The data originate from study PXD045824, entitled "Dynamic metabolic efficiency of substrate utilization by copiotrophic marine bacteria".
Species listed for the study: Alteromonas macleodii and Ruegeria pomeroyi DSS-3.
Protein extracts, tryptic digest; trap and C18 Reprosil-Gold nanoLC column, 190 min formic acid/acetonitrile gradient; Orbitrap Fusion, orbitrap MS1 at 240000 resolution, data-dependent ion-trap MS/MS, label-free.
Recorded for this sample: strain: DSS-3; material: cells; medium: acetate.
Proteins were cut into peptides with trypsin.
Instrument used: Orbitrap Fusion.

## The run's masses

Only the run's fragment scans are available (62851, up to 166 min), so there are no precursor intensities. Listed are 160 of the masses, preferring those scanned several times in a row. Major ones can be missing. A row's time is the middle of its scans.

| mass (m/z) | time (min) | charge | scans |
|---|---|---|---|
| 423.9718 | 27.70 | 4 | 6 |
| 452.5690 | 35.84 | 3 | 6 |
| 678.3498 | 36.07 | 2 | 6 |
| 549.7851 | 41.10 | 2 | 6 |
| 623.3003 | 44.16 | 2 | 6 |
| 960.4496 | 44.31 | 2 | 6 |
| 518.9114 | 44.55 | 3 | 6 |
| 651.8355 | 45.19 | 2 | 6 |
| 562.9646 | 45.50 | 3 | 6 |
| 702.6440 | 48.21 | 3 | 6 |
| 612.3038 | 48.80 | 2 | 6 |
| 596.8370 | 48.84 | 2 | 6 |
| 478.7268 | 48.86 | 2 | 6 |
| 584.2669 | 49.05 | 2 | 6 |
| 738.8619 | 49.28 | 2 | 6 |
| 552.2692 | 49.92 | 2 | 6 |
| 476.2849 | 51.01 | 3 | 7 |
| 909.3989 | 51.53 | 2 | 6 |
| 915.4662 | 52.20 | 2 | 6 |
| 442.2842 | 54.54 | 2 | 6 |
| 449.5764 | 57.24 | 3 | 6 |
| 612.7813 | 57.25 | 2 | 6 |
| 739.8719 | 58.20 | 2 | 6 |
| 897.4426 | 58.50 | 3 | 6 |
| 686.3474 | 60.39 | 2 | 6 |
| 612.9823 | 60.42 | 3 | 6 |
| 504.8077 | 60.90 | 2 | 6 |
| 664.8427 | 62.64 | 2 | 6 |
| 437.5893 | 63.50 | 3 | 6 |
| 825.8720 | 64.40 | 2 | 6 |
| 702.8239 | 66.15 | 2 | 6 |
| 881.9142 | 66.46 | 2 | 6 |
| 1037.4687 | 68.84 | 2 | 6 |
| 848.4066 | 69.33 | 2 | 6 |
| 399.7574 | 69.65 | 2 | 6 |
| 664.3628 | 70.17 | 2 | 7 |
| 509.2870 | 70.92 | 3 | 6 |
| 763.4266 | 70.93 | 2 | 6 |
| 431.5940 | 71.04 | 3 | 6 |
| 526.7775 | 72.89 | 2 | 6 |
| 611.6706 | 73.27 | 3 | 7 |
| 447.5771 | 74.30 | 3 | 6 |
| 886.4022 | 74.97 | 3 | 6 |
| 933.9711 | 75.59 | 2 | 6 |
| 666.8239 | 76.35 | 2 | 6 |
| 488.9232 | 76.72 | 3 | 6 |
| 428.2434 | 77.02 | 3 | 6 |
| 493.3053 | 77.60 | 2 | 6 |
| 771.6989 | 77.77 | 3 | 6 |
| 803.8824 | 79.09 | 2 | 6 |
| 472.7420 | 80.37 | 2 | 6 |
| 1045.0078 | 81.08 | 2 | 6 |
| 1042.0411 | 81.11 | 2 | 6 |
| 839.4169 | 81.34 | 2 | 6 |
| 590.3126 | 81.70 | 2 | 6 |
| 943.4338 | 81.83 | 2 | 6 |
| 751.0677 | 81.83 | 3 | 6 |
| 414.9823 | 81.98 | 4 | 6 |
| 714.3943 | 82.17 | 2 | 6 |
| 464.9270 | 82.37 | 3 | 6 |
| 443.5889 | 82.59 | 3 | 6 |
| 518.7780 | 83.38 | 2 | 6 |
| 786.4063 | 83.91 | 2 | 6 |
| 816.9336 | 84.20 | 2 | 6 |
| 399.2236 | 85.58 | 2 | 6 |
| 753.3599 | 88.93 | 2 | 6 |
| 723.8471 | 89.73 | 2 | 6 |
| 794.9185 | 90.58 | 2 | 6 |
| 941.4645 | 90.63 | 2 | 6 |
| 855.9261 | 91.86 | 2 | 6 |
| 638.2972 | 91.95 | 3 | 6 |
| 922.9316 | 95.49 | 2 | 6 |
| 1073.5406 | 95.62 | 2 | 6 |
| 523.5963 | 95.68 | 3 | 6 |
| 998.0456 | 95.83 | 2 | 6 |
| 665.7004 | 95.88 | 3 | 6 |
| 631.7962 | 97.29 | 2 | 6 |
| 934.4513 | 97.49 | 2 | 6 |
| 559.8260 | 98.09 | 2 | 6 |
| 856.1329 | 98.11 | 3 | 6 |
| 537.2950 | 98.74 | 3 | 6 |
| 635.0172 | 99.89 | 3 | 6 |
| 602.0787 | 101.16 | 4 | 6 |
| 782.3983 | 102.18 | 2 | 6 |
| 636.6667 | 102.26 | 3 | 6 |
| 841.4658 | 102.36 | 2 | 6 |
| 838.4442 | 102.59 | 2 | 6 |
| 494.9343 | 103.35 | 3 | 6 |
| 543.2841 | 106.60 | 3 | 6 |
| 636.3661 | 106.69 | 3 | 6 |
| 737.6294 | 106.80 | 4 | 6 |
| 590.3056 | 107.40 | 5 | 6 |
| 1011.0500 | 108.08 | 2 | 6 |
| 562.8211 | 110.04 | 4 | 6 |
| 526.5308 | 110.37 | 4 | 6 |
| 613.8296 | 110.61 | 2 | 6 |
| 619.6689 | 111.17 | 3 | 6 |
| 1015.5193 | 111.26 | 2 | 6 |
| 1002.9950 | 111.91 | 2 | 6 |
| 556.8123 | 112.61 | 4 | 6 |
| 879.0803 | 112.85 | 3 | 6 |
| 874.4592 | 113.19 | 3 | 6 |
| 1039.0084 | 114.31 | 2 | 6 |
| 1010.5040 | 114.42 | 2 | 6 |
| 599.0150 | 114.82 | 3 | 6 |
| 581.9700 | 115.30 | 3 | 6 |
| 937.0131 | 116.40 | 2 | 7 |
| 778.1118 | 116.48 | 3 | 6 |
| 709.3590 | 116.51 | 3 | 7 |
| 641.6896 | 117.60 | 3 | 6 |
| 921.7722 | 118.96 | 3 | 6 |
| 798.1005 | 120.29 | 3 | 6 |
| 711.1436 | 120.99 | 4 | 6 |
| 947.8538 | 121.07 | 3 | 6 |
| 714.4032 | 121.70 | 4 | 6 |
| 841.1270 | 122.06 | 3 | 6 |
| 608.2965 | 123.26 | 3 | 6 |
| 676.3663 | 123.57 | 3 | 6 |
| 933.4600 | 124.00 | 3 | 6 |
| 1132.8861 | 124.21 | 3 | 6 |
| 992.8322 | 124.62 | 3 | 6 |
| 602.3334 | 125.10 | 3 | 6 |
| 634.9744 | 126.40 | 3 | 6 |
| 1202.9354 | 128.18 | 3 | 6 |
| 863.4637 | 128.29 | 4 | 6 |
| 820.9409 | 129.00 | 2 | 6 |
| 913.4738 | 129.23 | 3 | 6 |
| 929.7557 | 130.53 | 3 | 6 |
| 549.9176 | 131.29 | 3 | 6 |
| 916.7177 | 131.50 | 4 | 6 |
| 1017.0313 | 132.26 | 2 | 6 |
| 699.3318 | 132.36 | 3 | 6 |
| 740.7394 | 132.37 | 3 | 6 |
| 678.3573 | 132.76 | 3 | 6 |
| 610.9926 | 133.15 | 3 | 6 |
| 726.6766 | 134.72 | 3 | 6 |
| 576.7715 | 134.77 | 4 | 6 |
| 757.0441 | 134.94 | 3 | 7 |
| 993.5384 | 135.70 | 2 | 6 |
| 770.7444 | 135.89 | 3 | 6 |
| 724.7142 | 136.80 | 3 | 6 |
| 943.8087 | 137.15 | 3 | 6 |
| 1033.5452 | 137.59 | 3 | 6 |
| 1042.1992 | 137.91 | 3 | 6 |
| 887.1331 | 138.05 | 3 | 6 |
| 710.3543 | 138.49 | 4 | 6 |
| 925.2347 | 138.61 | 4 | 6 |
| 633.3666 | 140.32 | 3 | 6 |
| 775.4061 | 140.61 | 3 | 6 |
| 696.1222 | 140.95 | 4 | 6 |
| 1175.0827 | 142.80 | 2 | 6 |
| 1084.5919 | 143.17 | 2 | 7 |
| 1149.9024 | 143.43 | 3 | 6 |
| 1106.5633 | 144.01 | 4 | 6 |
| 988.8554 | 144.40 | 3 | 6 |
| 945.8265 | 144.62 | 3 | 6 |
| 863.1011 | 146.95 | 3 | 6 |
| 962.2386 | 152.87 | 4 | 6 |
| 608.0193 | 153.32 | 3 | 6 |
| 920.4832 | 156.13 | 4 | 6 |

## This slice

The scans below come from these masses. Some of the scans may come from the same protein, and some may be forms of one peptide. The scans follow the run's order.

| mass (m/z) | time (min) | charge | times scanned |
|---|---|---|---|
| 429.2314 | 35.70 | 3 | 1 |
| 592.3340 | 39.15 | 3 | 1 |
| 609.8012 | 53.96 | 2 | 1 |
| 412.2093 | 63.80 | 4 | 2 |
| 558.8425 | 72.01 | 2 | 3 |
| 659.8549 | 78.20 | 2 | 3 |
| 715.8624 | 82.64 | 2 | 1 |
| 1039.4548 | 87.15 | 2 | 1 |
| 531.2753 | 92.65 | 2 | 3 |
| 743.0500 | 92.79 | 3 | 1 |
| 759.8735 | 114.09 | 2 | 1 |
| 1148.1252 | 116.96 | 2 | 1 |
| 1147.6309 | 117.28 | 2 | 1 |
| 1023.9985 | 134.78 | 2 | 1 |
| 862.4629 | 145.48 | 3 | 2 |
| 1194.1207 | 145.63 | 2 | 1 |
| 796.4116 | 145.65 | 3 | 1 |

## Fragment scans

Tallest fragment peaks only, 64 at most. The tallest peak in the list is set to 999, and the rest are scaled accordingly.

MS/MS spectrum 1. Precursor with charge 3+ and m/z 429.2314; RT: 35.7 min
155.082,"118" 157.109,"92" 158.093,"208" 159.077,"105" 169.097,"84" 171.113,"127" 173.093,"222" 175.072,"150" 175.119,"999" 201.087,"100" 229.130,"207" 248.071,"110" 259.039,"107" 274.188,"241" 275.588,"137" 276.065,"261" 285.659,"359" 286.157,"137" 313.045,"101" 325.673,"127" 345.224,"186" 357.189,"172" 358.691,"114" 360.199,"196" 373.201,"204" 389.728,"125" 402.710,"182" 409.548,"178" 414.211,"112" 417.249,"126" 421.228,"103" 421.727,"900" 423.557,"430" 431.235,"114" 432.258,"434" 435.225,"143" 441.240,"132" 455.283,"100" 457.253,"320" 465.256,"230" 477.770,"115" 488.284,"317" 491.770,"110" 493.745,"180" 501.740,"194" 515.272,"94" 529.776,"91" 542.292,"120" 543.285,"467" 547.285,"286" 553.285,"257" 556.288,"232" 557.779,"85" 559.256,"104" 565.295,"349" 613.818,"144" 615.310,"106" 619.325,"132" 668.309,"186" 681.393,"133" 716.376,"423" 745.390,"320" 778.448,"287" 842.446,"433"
Best candidate: RAEGRPMAIER, probability 99%
Peak labels:
ion	m/z
y1-H2O	157.109
y1-NH3	158.093
y1	175.119
b5 2+	285.659
b6-NH3 2+	325.673
b3	357.189
y6 2+	358.691
b4	414.211
y3	417.249
parent-NH3 3+	423.557
b8 2+	435.225
y8 2+	465.256
y4	488.284
b9 2+	491.770
y9 2+	529.776
b10-H2O 2+	547.285
b5-NH3	553.285
b10 2+	556.288
y10 2+	565.295
y5	619.325
y6	716.376

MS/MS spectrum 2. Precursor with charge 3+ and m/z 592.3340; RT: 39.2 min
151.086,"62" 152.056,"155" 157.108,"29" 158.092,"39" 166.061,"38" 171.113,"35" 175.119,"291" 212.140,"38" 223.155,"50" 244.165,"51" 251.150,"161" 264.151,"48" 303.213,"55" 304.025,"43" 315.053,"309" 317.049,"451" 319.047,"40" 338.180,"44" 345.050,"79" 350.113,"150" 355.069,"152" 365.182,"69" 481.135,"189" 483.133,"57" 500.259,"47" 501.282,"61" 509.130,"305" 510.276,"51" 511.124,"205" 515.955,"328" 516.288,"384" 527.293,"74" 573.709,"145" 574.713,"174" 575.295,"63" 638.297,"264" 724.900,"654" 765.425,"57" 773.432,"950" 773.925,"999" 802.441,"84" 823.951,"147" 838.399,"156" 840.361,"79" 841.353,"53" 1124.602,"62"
Best candidate: KTPPARPQVTTAPSPAR, probability 90%
Peak labels:
ion	m/z
y1-H2O	157.108
y1-NH3	158.092
y1	175.119
b2-H2O	212.140
y5 2+	264.151
y15 3+	515.955
y15 3+ 13C	516.288
y5	527.293
y14 2+	724.900
b15 2+	765.425
y15 2+	773.432
y16 2+	823.951
y11	1124.602

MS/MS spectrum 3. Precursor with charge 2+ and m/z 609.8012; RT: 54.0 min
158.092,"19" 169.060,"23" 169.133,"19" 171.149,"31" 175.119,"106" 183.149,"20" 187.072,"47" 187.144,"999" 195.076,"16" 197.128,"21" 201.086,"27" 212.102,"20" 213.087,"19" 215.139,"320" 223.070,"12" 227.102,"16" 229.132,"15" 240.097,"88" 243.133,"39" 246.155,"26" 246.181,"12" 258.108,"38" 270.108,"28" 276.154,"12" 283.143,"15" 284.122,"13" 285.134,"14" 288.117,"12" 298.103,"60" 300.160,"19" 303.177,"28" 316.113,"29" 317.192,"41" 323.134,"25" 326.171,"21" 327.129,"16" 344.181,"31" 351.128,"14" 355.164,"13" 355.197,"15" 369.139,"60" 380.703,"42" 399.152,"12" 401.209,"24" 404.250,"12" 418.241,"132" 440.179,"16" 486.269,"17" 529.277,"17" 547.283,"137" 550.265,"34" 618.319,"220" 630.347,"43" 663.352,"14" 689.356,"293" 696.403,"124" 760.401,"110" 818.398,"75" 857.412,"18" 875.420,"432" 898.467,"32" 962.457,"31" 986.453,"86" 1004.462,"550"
Best candidate: TLEGEAAETAAR, probability 99%
Peak labels:
ion	m/z
y1-NH3	158.092
internal EG-H2O	169.060
y1	175.119
internal EG	187.072
a2	187.144
b2-H2O	197.128
internal EA	201.086
b2	215.139
y2-NH3	229.132
internal GEA-H2O	240.097
internal LE	243.133
y2	246.155
internal GEA	258.108
internal EGE-H2O	298.103
internal EGE	316.113
y3	317.192
b3-H2O	326.171
b3	344.181
y4	418.241
y5-H2O	529.277
y5	547.283
y6	618.319
y7	689.356
y8	818.398
y9-H2O	857.412
y9	875.420
y10-H2O	986.453
y10	1004.462

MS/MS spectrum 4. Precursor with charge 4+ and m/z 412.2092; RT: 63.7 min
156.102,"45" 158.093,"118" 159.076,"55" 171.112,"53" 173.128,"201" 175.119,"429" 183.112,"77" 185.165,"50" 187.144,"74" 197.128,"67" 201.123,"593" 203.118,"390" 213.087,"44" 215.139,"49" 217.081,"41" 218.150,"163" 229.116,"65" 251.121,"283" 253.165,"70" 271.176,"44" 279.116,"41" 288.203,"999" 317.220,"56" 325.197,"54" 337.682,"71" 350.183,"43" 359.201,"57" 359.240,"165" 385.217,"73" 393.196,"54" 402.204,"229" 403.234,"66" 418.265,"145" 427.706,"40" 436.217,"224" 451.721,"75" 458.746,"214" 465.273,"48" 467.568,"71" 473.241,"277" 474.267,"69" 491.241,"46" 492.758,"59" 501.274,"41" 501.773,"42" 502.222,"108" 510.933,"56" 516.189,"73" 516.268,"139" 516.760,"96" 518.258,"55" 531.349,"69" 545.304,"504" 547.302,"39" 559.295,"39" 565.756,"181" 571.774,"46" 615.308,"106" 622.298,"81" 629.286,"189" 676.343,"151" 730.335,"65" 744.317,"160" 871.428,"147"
Best candidate: DLRTEDLERDDLR, probability 99%
Peak labels:
ion	m/z
y1-NH3	158.093
y1	175.119
a2	201.123
b2	229.116
y4-NH3 2+	251.121
y2-NH3	271.176
y2	288.203
y5 2+	337.682
b3	385.217
y6-H2O 2+	393.196
y6 2+	402.204
y3	403.234
y7 2+	458.746
y11 3+	473.241
b12 3+	491.241
internal RTED	502.222
y12 3+	510.933
y4	518.258
y9-H2O 2+	571.774
b5	615.308
b10 2+	622.298
b6	730.335

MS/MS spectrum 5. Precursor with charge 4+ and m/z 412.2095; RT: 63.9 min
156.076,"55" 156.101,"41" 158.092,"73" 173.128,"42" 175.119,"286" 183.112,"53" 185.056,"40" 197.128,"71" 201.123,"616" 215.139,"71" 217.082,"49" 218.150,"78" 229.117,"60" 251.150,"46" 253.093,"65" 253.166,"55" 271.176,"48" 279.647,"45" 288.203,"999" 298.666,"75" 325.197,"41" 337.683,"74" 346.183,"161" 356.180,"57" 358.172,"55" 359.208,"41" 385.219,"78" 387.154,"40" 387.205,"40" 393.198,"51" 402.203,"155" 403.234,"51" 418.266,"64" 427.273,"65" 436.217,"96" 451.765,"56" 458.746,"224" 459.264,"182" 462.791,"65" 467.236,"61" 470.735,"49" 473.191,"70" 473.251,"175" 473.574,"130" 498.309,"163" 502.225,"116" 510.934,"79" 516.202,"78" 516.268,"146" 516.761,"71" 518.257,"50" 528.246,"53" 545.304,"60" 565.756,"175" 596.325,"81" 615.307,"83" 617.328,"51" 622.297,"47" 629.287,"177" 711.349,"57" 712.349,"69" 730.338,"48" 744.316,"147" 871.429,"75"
The same precursor as scan 4 and at about the same time. Shared peaks include that scan's y1, y2, y3, y4, y5 2+, y6 2+, y7 2+ and y12 3+.
Best candidate: DLRTEDLERDDLR, probability 99%
Peak labels:
ion	m/z
y1-NH3	158.092
y1	175.119
a2	201.123
b2	229.117
y2-NH3	271.176
y2	288.203
y5 2+	337.683
b3	385.219
y6-H2O 2+	393.198
y6 2+	402.203
y3	403.234
y7 2+	458.746
internal RTED	502.225
y12 3+	510.934
internal ERDD	516.202
y4	518.257
b5	615.307
b10 2+	622.297
b6	730.338

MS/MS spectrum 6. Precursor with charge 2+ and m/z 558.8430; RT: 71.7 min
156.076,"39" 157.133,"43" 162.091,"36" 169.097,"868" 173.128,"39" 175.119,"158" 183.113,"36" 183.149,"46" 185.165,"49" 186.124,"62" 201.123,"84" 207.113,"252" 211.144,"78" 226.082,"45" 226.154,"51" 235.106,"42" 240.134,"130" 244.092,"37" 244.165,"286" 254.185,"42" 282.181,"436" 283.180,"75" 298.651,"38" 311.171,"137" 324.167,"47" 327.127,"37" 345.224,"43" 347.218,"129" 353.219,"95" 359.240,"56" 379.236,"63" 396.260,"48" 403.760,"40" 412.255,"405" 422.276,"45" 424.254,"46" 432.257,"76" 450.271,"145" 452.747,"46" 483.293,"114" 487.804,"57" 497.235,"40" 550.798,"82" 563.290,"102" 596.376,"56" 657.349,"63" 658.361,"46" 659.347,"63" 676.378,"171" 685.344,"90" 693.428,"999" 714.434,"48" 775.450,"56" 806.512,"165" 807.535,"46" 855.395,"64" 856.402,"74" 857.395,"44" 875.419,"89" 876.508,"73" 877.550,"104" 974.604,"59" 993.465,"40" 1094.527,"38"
Best candidate: AAPALPLAPAPK, probability 99%
Peak labels:
ion	m/z
y2-H2O	226.154
b3	240.134
y2	244.165
internal PAL	282.181
b4	311.171
y7 2+	347.218
internal APAL	353.219
internal PALP	379.236
a5	396.260
y8 2+	403.760
y4	412.255
b5	424.254
internal PLAPA	450.271
y5	483.293
y10 2+	487.804
y6	596.376
y7	693.428
y8	806.512
y9	877.550
y10	974.604

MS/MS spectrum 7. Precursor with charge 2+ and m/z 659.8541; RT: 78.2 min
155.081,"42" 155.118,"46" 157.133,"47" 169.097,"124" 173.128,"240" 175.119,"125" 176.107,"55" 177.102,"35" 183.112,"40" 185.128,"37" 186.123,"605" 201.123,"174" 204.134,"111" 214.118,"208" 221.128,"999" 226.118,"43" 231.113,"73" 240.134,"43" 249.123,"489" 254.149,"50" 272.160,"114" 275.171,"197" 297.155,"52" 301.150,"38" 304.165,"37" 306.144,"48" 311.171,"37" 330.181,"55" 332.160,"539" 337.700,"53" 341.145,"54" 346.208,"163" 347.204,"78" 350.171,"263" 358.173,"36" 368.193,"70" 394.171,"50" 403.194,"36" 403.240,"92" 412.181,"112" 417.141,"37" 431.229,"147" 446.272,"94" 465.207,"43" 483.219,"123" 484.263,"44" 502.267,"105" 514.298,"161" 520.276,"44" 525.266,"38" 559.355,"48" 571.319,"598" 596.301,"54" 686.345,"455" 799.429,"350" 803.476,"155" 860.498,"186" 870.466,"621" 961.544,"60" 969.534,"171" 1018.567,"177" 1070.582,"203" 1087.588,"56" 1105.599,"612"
Best candidate: TFTVAIDGPAAAGK, probability 99%
Peak labels:
ion	m/z
internal GP	155.081
internal AI-CO	157.133
internal PA	169.097
internal TV-CO	173.128
internal TV-H2O	183.112
internal AI	185.128
y2-H2O	186.123
internal TV	201.123
y2	204.134
a2	221.128
internal GPA	226.118
b2-H2O	231.113
internal PAA	240.134
b2	249.123
internal TVA-H2O	254.149
internal TVA	272.160
y3	275.171
internal GPAA	297.155
internal PAAA	311.171
b3-H2O	332.160
internal DGPA	341.145
y4	346.208
b3	350.171
internal PAAAG	368.193
b4-H2O	431.229
b5-H2O	502.267
y6	514.298
b5	520.276
y7	571.319
y8	686.345
y9	799.429
y10	870.466
y11	969.534
y12	1070.582
Probably co-isolated: NVSGTGPFIVTAR (2+, m/z 659.86): y1 175.119, b2 214.118, b3 301.150, y3 347.204, b4 358.173, y4 446.272, y5 559.355, y7 803.476, y8 860.498, y9 961.544, y10 1018.567, y11 1105.599

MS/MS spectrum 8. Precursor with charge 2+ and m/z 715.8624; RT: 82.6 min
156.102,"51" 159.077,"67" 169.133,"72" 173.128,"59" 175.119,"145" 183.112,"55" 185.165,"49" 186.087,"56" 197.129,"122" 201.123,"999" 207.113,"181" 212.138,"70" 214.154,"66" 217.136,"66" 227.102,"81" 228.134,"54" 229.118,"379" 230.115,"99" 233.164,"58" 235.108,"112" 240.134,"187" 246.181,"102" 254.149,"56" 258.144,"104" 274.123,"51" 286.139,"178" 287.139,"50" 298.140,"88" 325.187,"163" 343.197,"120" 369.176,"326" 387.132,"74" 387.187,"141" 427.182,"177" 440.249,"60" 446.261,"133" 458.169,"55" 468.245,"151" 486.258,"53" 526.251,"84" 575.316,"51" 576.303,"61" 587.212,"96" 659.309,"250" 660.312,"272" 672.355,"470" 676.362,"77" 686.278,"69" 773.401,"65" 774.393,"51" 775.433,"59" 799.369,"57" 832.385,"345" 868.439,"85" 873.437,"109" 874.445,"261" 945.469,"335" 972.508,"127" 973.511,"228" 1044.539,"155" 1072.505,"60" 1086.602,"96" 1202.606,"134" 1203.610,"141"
Best candidate: DIGTVIC(cam)PEAEVK, probability 99%
Peak labels:
ion	m/z
internal GT	159.077
a2	201.123
internal PE	227.102
b2	229.118
y2	246.181
a3	258.144
internal IC(cam)	274.123
b3	286.139
internal PEA	298.140
b4-H2O	369.176
internal C(cam)PE	387.132
b4	387.187
internal PEAE	427.182
y4	446.261
internal C(cam)PEA	458.169
b5-H2O	468.245
b5	486.258
internal PEAEV	526.251
y6	672.355
y7	832.385
y8	945.469
y9	1044.539
y11	1202.606
y11 13C	1203.610
Probably co-isolated: LTQIVTLPGESNR (2+, m/z 714.39): y1 175.119, b3 343.197, y6 659.309, y8 873.437, y9 972.508

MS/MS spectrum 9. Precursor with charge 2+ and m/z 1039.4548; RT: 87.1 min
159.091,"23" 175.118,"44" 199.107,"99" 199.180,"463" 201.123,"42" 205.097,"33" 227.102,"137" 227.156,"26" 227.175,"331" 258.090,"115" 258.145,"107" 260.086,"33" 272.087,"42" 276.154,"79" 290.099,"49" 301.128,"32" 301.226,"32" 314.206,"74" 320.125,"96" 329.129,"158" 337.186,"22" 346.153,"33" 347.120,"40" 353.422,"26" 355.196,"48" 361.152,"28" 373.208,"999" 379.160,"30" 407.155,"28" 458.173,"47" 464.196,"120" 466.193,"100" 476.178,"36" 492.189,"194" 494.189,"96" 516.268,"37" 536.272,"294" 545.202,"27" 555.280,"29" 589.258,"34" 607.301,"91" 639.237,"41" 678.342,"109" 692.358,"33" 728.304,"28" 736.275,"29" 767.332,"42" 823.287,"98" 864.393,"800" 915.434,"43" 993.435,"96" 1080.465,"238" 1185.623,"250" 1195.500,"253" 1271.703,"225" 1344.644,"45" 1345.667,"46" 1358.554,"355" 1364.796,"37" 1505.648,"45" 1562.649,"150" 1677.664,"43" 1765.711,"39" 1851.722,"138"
Best candidate: LLSSDGFYDSEPC(cam)AYPEK, probability 99%
Peak labels:
ion	m/z
internal EP-CO	199.107
a2	199.180
internal LS	201.123
internal GF	205.097
internal EP	227.102
b2	227.175
internal PC(cam)	258.090
y2-H2O	258.145
internal SDG	260.086
internal SSD-H2O	272.087
y2	276.154
internal SSD	290.099
b3	314.206
internal DGF	320.125
internal PC(cam)A	329.129
internal SSDG	347.120
y3-H2O	355.196
y3	373.208
internal SDGF	407.155
internal EPC(cam)A	458.173
internal PC(cam)AY	492.189
b5	516.268
y4	536.272
b6-H2O	555.280
y5	607.301
y6	767.332
y7	864.393
y8	993.435
y9	1080.465
y10	1195.500
y11	1358.554
y12	1505.648
y13	1562.649
y14	1677.664
y16	1851.722

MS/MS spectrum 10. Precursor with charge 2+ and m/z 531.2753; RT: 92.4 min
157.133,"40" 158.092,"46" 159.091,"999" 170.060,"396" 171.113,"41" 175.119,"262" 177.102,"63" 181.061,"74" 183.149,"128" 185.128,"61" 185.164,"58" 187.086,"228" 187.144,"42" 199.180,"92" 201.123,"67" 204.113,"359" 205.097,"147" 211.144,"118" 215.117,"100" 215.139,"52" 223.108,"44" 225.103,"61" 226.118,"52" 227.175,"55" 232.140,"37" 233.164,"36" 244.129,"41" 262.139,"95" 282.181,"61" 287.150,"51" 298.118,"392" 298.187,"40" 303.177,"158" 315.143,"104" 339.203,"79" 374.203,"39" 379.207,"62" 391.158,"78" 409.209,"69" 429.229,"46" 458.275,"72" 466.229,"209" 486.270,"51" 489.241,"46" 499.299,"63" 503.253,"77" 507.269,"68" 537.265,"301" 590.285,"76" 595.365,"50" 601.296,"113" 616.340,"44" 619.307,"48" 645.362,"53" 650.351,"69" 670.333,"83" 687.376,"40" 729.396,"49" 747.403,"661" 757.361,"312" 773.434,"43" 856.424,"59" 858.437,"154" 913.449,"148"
Best candidate: WQPLAGFDK, probability 99%
Peak labels:
ion	m/z
internal LA-CO	157.133
immonium W	159.091
internal GF-CO	177.102
internal PL-CO	183.149
internal LA	185.128
internal GF	205.097
internal PL	211.144
y4-NH3 2+	225.103
internal QP	226.118
y2-H2O	244.129
y2	262.139
internal PLA	282.181
a2	287.150
b2-NH3	298.118
b2	315.143
internal QPL	339.203
y7 2+	374.203
internal AGFD	391.158
y3	409.209
y8-H2O 2+	429.229
y4	466.229
internal PLAGF	486.270
b4-H2O	507.269
y5	537.265
internal PLAGFD	601.296
y6	650.351
y7-H2O	729.396
y7	747.403
y8-NH3	858.437

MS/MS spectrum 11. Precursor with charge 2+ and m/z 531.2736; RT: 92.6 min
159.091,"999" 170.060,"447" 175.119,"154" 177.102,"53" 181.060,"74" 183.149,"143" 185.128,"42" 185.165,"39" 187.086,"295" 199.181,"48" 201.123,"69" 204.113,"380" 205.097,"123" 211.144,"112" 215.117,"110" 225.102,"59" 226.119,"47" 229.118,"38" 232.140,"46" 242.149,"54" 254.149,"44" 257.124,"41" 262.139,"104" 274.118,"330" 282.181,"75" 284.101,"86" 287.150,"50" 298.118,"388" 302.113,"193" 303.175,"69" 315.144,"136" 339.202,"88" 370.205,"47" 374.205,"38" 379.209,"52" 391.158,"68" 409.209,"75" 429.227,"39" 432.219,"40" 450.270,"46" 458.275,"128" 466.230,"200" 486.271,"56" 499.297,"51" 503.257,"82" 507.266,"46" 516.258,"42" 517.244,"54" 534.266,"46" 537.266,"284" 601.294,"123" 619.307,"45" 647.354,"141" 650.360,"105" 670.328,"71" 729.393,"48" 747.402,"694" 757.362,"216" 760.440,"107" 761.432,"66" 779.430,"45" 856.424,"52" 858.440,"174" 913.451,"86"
The same precursor as scan 10 and at about the same time. Shared peaks include scan 10's b2, y2, y3, y4, y5, y6, y7 and y7 2+.
Best candidate: WQPLAGFDK, probability 99%
Peak labels:
ion	m/z
immonium W	159.091
internal GF-CO	177.102
internal PL-CO	183.149
internal LA	185.128
internal GF	205.097
internal PL	211.144
y4-NH3 2+	225.102
internal QP	226.119
internal LAG	242.149
y2	262.139
internal PLA	282.181
a2	287.150
b2-NH3	298.118
b2	315.144
internal QPL	339.202
y7 2+	374.205
internal AGFD	391.158
y3	409.209
y8-H2O 2+	429.227
y4	466.230
internal PLAGF	486.271
b4-H2O	507.266
y5	537.266
internal PLAGFD	601.294
y6	650.360
y7-H2O	729.393
y7	747.402
y8-NH3	858.440

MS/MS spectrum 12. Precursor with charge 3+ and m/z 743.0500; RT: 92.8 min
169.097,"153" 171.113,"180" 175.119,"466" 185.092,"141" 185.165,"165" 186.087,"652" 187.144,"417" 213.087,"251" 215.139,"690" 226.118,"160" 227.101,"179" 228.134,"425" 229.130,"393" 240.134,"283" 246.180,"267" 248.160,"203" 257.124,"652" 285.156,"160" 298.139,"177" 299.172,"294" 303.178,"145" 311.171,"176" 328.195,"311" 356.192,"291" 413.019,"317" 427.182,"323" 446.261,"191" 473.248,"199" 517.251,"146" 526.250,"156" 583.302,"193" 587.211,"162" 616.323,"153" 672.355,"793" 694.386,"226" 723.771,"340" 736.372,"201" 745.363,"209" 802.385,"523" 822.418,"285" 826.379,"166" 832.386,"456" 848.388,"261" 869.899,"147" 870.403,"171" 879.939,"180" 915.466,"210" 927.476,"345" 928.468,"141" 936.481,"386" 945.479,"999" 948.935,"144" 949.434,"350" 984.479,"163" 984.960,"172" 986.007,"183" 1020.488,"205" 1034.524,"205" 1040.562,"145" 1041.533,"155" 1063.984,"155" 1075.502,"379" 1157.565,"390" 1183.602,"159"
Compared with scan 8, this peptide measures about 796.42 Da heavier. Shared peaks include scan 8's y2, y4, y6, y7 and y8. Moved by the same mass: that scan's b4 to 1183.602 (b13 here).
Best candidate: AGGAVLDGRDIGTVIC(cam)PEAEVK, probability 99%
Peak labels:
ion	m/z
b3	186.087
internal GAV	228.134
a4	229.130
y2	246.180
b4	257.124
internal GGAV	285.156
internal PEA	298.139
a5	328.195
b5	356.192
internal PEAE	427.182
y4	446.261
internal PEAEV	526.250
b13-H2O 2+	583.302
y6	672.355
y15 2+	822.418
y7	832.386
y16 2+	879.939
y17 2+	936.481
y8	945.479
y18 2+	986.007
y20-NH3 2+	1041.533
b13	1183.602

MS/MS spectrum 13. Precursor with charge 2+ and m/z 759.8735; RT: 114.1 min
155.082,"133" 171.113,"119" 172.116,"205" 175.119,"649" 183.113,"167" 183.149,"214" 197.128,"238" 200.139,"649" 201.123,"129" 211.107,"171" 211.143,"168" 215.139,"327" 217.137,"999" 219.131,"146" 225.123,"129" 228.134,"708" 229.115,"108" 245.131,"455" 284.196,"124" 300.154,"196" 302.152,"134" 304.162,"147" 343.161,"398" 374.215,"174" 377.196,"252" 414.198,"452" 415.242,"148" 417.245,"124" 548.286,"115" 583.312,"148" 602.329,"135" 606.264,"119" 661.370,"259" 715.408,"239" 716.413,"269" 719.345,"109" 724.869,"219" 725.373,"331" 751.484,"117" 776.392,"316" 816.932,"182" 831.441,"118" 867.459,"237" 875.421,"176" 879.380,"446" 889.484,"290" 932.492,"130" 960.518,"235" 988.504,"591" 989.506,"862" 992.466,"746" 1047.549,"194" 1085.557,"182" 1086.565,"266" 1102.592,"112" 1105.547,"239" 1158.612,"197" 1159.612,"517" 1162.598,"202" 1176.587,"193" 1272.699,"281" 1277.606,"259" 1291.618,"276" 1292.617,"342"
Best candidate: NLDAILC(cam)LNDMAR, probability 99%
Peak labels:
ion	m/z
y1	175.119
a2	200.139
b2-NH3	211.107
b2	228.134
internal LDA	300.154
b3	343.161
y3	377.196
b4	414.198
y5	606.264
y6	719.345
y7	879.380
y8	992.466
y9	1105.547
y10	1176.587
y11	1291.618
y11 13C	1292.617
Probably co-isolated: ELDDSAIDLMLER (2+, m/z 760.36): y2 304.162, y3 417.245, y4 548.286, y5 661.370, y6 776.392, y7 889.484, y8 960.518, y9 1047.549, y11 1277.606

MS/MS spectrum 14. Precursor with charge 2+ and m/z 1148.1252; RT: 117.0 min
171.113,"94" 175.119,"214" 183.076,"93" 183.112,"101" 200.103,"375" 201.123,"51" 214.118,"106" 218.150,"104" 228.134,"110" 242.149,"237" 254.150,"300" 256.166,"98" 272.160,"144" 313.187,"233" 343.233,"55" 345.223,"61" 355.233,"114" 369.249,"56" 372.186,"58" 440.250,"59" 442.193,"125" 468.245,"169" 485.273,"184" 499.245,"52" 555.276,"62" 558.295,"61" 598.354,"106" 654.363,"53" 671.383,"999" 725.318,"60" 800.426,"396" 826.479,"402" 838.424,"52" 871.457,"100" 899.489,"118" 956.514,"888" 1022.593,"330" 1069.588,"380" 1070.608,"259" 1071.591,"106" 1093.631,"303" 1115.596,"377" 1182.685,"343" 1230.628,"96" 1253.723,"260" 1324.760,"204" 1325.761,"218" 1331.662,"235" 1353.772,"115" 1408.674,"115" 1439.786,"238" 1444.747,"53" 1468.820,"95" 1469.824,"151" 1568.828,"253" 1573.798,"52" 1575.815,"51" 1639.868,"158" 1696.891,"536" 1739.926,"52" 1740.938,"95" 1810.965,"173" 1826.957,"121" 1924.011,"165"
Best candidate: ISAVNLGAEDAALLGVEPGTAGLR as its M+1 isotope, probability 99%
Peak labels:
ion	m/z
internal AV	171.113
y1	175.119
b2-H2O	183.112
b2	201.123
internal VN	214.118
internal NL	228.134
internal LGA	242.149
b3-H2O	254.150
internal AAL	256.166
b3	272.160
y3	345.223
internal ALLG	355.233
internal AALL	369.249
internal SAVN	372.186
b5-NH3	468.245
b5	485.273
b6	598.354
y7-NH3	654.363
y7	671.383
y8	800.426
b9-NH3	838.424
y9	899.489
y10	956.514
y12	1182.685
y13	1253.723
y14	1324.760
y14 13C	1325.761
y15	1439.786
y16	1568.828
y17	1639.868
y18	1696.891
y20	1924.011

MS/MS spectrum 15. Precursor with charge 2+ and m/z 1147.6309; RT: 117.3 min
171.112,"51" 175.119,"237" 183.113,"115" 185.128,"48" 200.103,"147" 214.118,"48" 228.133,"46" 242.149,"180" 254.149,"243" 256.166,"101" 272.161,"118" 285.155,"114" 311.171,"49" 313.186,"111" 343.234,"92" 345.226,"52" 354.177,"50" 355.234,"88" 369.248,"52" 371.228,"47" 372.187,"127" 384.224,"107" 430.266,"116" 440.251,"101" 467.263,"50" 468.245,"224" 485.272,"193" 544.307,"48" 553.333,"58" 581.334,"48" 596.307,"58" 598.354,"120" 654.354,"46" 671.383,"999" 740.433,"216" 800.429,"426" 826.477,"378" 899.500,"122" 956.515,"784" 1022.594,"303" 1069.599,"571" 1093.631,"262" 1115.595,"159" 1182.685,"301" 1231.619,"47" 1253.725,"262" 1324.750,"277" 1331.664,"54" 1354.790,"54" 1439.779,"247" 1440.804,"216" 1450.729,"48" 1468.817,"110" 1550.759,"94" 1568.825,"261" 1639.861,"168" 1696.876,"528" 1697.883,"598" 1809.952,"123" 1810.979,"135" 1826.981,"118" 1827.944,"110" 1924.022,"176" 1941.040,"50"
Best candidate: ISAVNLGAEDAALLGVEPGTAGLR, probability 90%
Peak labels:
ion	m/z
internal AV	171.112
y1	175.119
b2-H2O	183.113
internal AL	185.128
internal VN	214.118
internal NL	228.133
internal LGA	242.149
b3-H2O	254.149
internal AAL	256.166
b3	272.161
internal AVN	285.155
a4	343.234
y3	345.226
internal ALLG	355.234
internal AALL	369.248
b4	371.228
internal SAVN	372.187
internal VNLG	384.224
b5-H2O	467.263
b5-NH3	468.245
b5	485.272
b6-NH3	581.334
b6	598.354
y7-NH3	654.354
y7	671.383
y8	800.429
y9	899.500
y10	956.515
y11	1069.599
y12	1182.685
y13	1253.725
y14	1324.750
y15	1439.779
y16	1568.825
y17	1639.861
y18	1696.876
y18 13C	1697.883
y19	1809.952
y20	1924.022

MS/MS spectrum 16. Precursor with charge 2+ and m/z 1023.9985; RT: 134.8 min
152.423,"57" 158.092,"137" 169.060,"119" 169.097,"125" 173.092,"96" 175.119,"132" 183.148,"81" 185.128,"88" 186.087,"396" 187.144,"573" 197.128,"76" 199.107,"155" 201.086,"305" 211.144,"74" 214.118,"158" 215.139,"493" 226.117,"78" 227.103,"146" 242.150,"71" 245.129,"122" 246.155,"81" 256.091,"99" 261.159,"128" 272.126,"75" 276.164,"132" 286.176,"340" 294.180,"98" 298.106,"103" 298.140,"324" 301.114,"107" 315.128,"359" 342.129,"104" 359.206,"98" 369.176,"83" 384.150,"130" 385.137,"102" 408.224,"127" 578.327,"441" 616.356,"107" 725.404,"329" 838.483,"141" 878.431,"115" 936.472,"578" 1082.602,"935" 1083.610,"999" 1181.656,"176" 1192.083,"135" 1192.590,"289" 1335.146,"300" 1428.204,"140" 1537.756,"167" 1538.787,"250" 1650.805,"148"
Best candidate: NAESYDGQVPFLFGLNFK as its M+1 isotope, probability 95%; else NAESYDGQ(deam)VPFLFGLNFK, probability 5%
Peak labels (best match):
ion	m/z
a2	158.092
b2-NH3	169.060
b2	186.087
y2	294.180
b3-NH3	298.106
internal DGQ	301.114
b3	315.128
b4-H2O	384.150
b4-NH3	385.137
y3	408.224
y5	578.327
y6	725.404
y7	838.483
y9	1082.602
y9 13C	1083.610
y10	1181.656

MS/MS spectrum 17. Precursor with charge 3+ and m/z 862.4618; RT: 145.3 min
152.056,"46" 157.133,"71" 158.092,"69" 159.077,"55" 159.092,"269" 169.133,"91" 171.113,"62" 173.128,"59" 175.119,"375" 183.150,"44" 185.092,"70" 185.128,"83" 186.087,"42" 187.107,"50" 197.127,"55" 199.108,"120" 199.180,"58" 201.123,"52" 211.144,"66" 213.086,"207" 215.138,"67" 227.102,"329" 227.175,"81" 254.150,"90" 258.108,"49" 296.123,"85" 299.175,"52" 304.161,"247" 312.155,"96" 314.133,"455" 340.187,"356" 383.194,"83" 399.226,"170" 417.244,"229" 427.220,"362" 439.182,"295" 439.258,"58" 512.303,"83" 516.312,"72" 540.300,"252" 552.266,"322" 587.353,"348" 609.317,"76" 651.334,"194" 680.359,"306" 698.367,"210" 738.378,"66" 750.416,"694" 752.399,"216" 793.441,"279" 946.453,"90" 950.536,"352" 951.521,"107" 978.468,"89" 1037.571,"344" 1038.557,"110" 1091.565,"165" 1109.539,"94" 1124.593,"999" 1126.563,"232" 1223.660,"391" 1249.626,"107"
Best candidate: ASLPTDILPDPELVSSSLYAVLER, probability 99%
Peak labels:
ion	m/z
y1-NH3	158.092
b2	159.077
internal AV	171.113
internal SL-CO	173.128
y1	175.119
internal LP-CO	183.150
internal PD-CO	185.092
internal VS	187.107
internal PT	199.108
internal IL-CO	199.180
internal SL	201.123
internal LP	211.144
internal PD	213.086
internal PE	227.102
internal IL	227.175
b3-H2O	254.150
internal PTD-H2O	296.123
y2	304.161
internal PTD	314.133
internal PEL	340.187
internal SLPT	399.226
y3	417.244
internal LPTD	427.220
internal PDPE	439.182
y4	516.312
internal PTDIL	540.300
internal PDPEL	552.266
y5	587.353
internal PDPELV	651.334
b7-H2O	680.359
b7	698.367
y6	750.416
b8-H2O	793.441
y8	950.536
y9	1037.571
y10	1124.593
y11	1223.660
b12	1249.626

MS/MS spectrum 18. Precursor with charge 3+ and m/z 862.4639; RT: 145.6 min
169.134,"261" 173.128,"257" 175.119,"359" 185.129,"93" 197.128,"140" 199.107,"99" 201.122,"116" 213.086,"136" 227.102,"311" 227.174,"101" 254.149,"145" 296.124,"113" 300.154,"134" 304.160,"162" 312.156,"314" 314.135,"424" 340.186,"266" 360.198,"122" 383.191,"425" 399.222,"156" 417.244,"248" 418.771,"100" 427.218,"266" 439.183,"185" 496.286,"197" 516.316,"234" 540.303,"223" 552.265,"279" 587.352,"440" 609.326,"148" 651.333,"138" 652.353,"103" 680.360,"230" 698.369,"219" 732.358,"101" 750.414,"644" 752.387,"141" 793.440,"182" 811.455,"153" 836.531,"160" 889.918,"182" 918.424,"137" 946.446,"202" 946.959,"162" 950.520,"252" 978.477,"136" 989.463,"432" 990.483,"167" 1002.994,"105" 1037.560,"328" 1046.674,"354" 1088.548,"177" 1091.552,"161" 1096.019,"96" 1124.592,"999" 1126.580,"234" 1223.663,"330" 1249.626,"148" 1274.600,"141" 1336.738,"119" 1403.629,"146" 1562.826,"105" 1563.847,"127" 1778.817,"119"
The same precursor as scan 17 and at about the same time. Shared peaks include scan 17's y3, y4, y5, y6, y8, y9, y10 and y11.
Best candidate: ASLPTDILPDPELVSSSLYAVLER, probability 99%
Peak labels:
ion	m/z
y1	175.119
b3-H2O	254.149
internal PTD-H2O	296.124
y2	304.160
internal PTD	314.135
internal PEL	340.186
internal SLPT	399.222
y3	417.244
internal LPTD	427.218
internal PDPE	439.183
y4	516.316
internal PTDIL	540.303
internal PDPEL	552.265
y5	587.352
internal PDPELV	651.333
b7-H2O	680.360
b7	698.369
y6	750.414
b8-H2O	793.440
b8	811.455
y8	950.520
y9	1037.560
y10	1124.592
y11	1223.663
b12	1249.626
y12	1336.738
y14	1562.826
Probably co-isolated: SLPVDAIIFDLEDAVAADEKDNAR (3+, m/z 863.09): b2 201.122, y3 360.198, y6 732.358, y8 918.424, y9 989.463, y12 1274.600, y13 1403.629, y16 1778.817

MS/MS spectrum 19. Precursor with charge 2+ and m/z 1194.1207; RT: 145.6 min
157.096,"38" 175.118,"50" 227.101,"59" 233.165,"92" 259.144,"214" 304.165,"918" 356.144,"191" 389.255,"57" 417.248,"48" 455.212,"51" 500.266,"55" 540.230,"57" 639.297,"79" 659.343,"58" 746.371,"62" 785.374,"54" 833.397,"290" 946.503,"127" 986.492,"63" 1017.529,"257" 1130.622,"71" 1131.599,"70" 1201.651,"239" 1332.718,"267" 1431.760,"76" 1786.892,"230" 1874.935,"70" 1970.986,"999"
Best candidate: GVFIPSPEEVMALALSSGEQVAR, probability 99%
Peak labels:
ion	m/z
b2	157.096
y1	175.118
internal PE	227.101
b3	304.165
internal PEE	356.144
a4	389.255
b4	417.248
internal PEEV	455.212
internal PSPEE	540.230
internal PSPEEV	639.297
y6	659.343
y7	746.371
y9	946.503
y10	1017.529
y11	1130.622
y12	1201.651
y14	1431.760
y17	1786.892
y19	1970.986

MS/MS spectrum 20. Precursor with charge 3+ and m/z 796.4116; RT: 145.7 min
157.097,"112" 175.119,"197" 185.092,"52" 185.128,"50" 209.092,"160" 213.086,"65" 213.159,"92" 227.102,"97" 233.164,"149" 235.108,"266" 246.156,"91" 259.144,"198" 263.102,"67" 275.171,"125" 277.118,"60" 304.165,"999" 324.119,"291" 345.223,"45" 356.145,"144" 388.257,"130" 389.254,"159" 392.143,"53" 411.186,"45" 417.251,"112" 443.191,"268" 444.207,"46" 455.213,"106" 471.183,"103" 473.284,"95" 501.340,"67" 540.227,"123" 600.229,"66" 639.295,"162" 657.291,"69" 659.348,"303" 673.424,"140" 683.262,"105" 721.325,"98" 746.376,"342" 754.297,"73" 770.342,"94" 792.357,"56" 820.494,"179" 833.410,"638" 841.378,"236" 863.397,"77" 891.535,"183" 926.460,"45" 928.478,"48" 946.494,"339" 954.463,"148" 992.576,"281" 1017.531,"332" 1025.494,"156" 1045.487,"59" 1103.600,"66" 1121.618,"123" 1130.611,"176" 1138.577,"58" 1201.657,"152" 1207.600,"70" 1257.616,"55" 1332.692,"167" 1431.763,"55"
The same neutral mass as scan 19, in a different charge state and at about the same time. Recurring here: scan 19's y1, y6, y7, y9, y10, y11, y12 and y14.
Best candidate: GVFIPSPEEVMALALSSGEQVAR, probability 99%
Peak labels:
ion	m/z
b2	157.097
y1	175.119
internal PS	185.092
internal AL	185.128
internal PE-H2O	209.092
internal PE	227.102
y2	246.156
b3	304.165
y3	345.223
internal PEE	356.145
a4	389.254
internal PSPE	411.186
b4	417.251
internal PEEV	455.213
y4	473.284
internal PSPEE	540.227
internal PSPEEV	639.295
internal PEEVMA	657.291
y6	659.348
y7	746.376
y8	833.410
y9-H2O	928.478
y9	946.494
y10	1017.531
y11	1130.611
y12	1201.657
b12	1257.616
y13	1332.692
y14	1431.763

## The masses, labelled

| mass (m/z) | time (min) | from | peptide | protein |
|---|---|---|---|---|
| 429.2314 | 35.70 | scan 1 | RAEGRPMAIER | Transcriptional regulator, GntR family (Q5LSC6) |
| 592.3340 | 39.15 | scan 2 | KTPPARPQVTTAPSPAR | Uncharacterized protein (Q5LRZ2) |
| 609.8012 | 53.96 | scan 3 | TLEGEAAETAAR | cmk |
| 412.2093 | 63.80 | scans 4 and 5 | DLRTEDLERDDLR | cmk |
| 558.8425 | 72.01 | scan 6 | AAPALPLAPAPK | Uncharacterized protein (Q5LRZ2) |
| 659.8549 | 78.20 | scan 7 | TFTVAIDGPAAAGK | cmk |
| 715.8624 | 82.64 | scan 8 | DIGTVIC(cam)PEAEVK | cmk |
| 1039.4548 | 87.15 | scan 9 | LLSSDGFYDSEPC(cam)AYPEK | Uncharacterized protein (Q5LRZ2) |
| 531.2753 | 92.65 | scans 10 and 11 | WQPLAGFDK | Uncharacterized protein (Q5LRZ2) |
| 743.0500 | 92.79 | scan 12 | AGGAVLDGRDIGTVIC(cam)PEAEVK | cmk |
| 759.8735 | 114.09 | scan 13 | NLDAILC(cam)LNDMAR | Uncharacterized protein (Q5LRZ2) |
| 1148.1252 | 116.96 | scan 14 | ISAVNLGAEDAALLGVEPGTAGLR as its M+1 isotope | Transcriptional regulator, GntR family (Q5LSC6) |
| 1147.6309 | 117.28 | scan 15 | ISAVNLGAEDAALLGVEPGTAGLR | Transcriptional regulator, GntR family (Q5LSC6) |
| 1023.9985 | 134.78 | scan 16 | NAESYDGQVPFLFGLNFK as its M+1 isotope | Uncharacterized protein (Q5LRZ2) |
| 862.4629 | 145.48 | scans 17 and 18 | ASLPTDILPDPELVSSSLYAVLER | Transcriptional regulator, GntR family (Q5LSC6) |
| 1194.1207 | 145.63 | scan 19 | GVFIPSPEEVMALALSSGEQVAR | Transcriptional regulator, GntR family (Q5LSC6) |
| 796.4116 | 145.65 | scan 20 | GVFIPSPEEVMALALSSGEQVAR | Transcriptional regulator, GntR family (Q5LSC6) |

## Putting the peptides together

- Scans 1, 14, 15, 17, 18, 19 and 20: 4 peptides of Transcriptional regulator, GntR family (SPO1842, Q5LSC6). These scans cover residues 125-147, 153-187 and 199-222 of its 258 residues.
- Scans 2, 6, 9, 10, 11, 13 and 16: 6 peptides of Uncharacterized protein (SPO1978, Q5LRZ2). These scans cover residues 25-33, 152-164, 166-183, 284-301 and 353-381 of its 390 residues.
- Scans 3, 4, 5, 7, 8 and 12: 5 peptides of Cytidylate kinase (cmk, Q5LLM6). These scans cover residues 2-15, 44-68 and 100-121 of its 205 residues.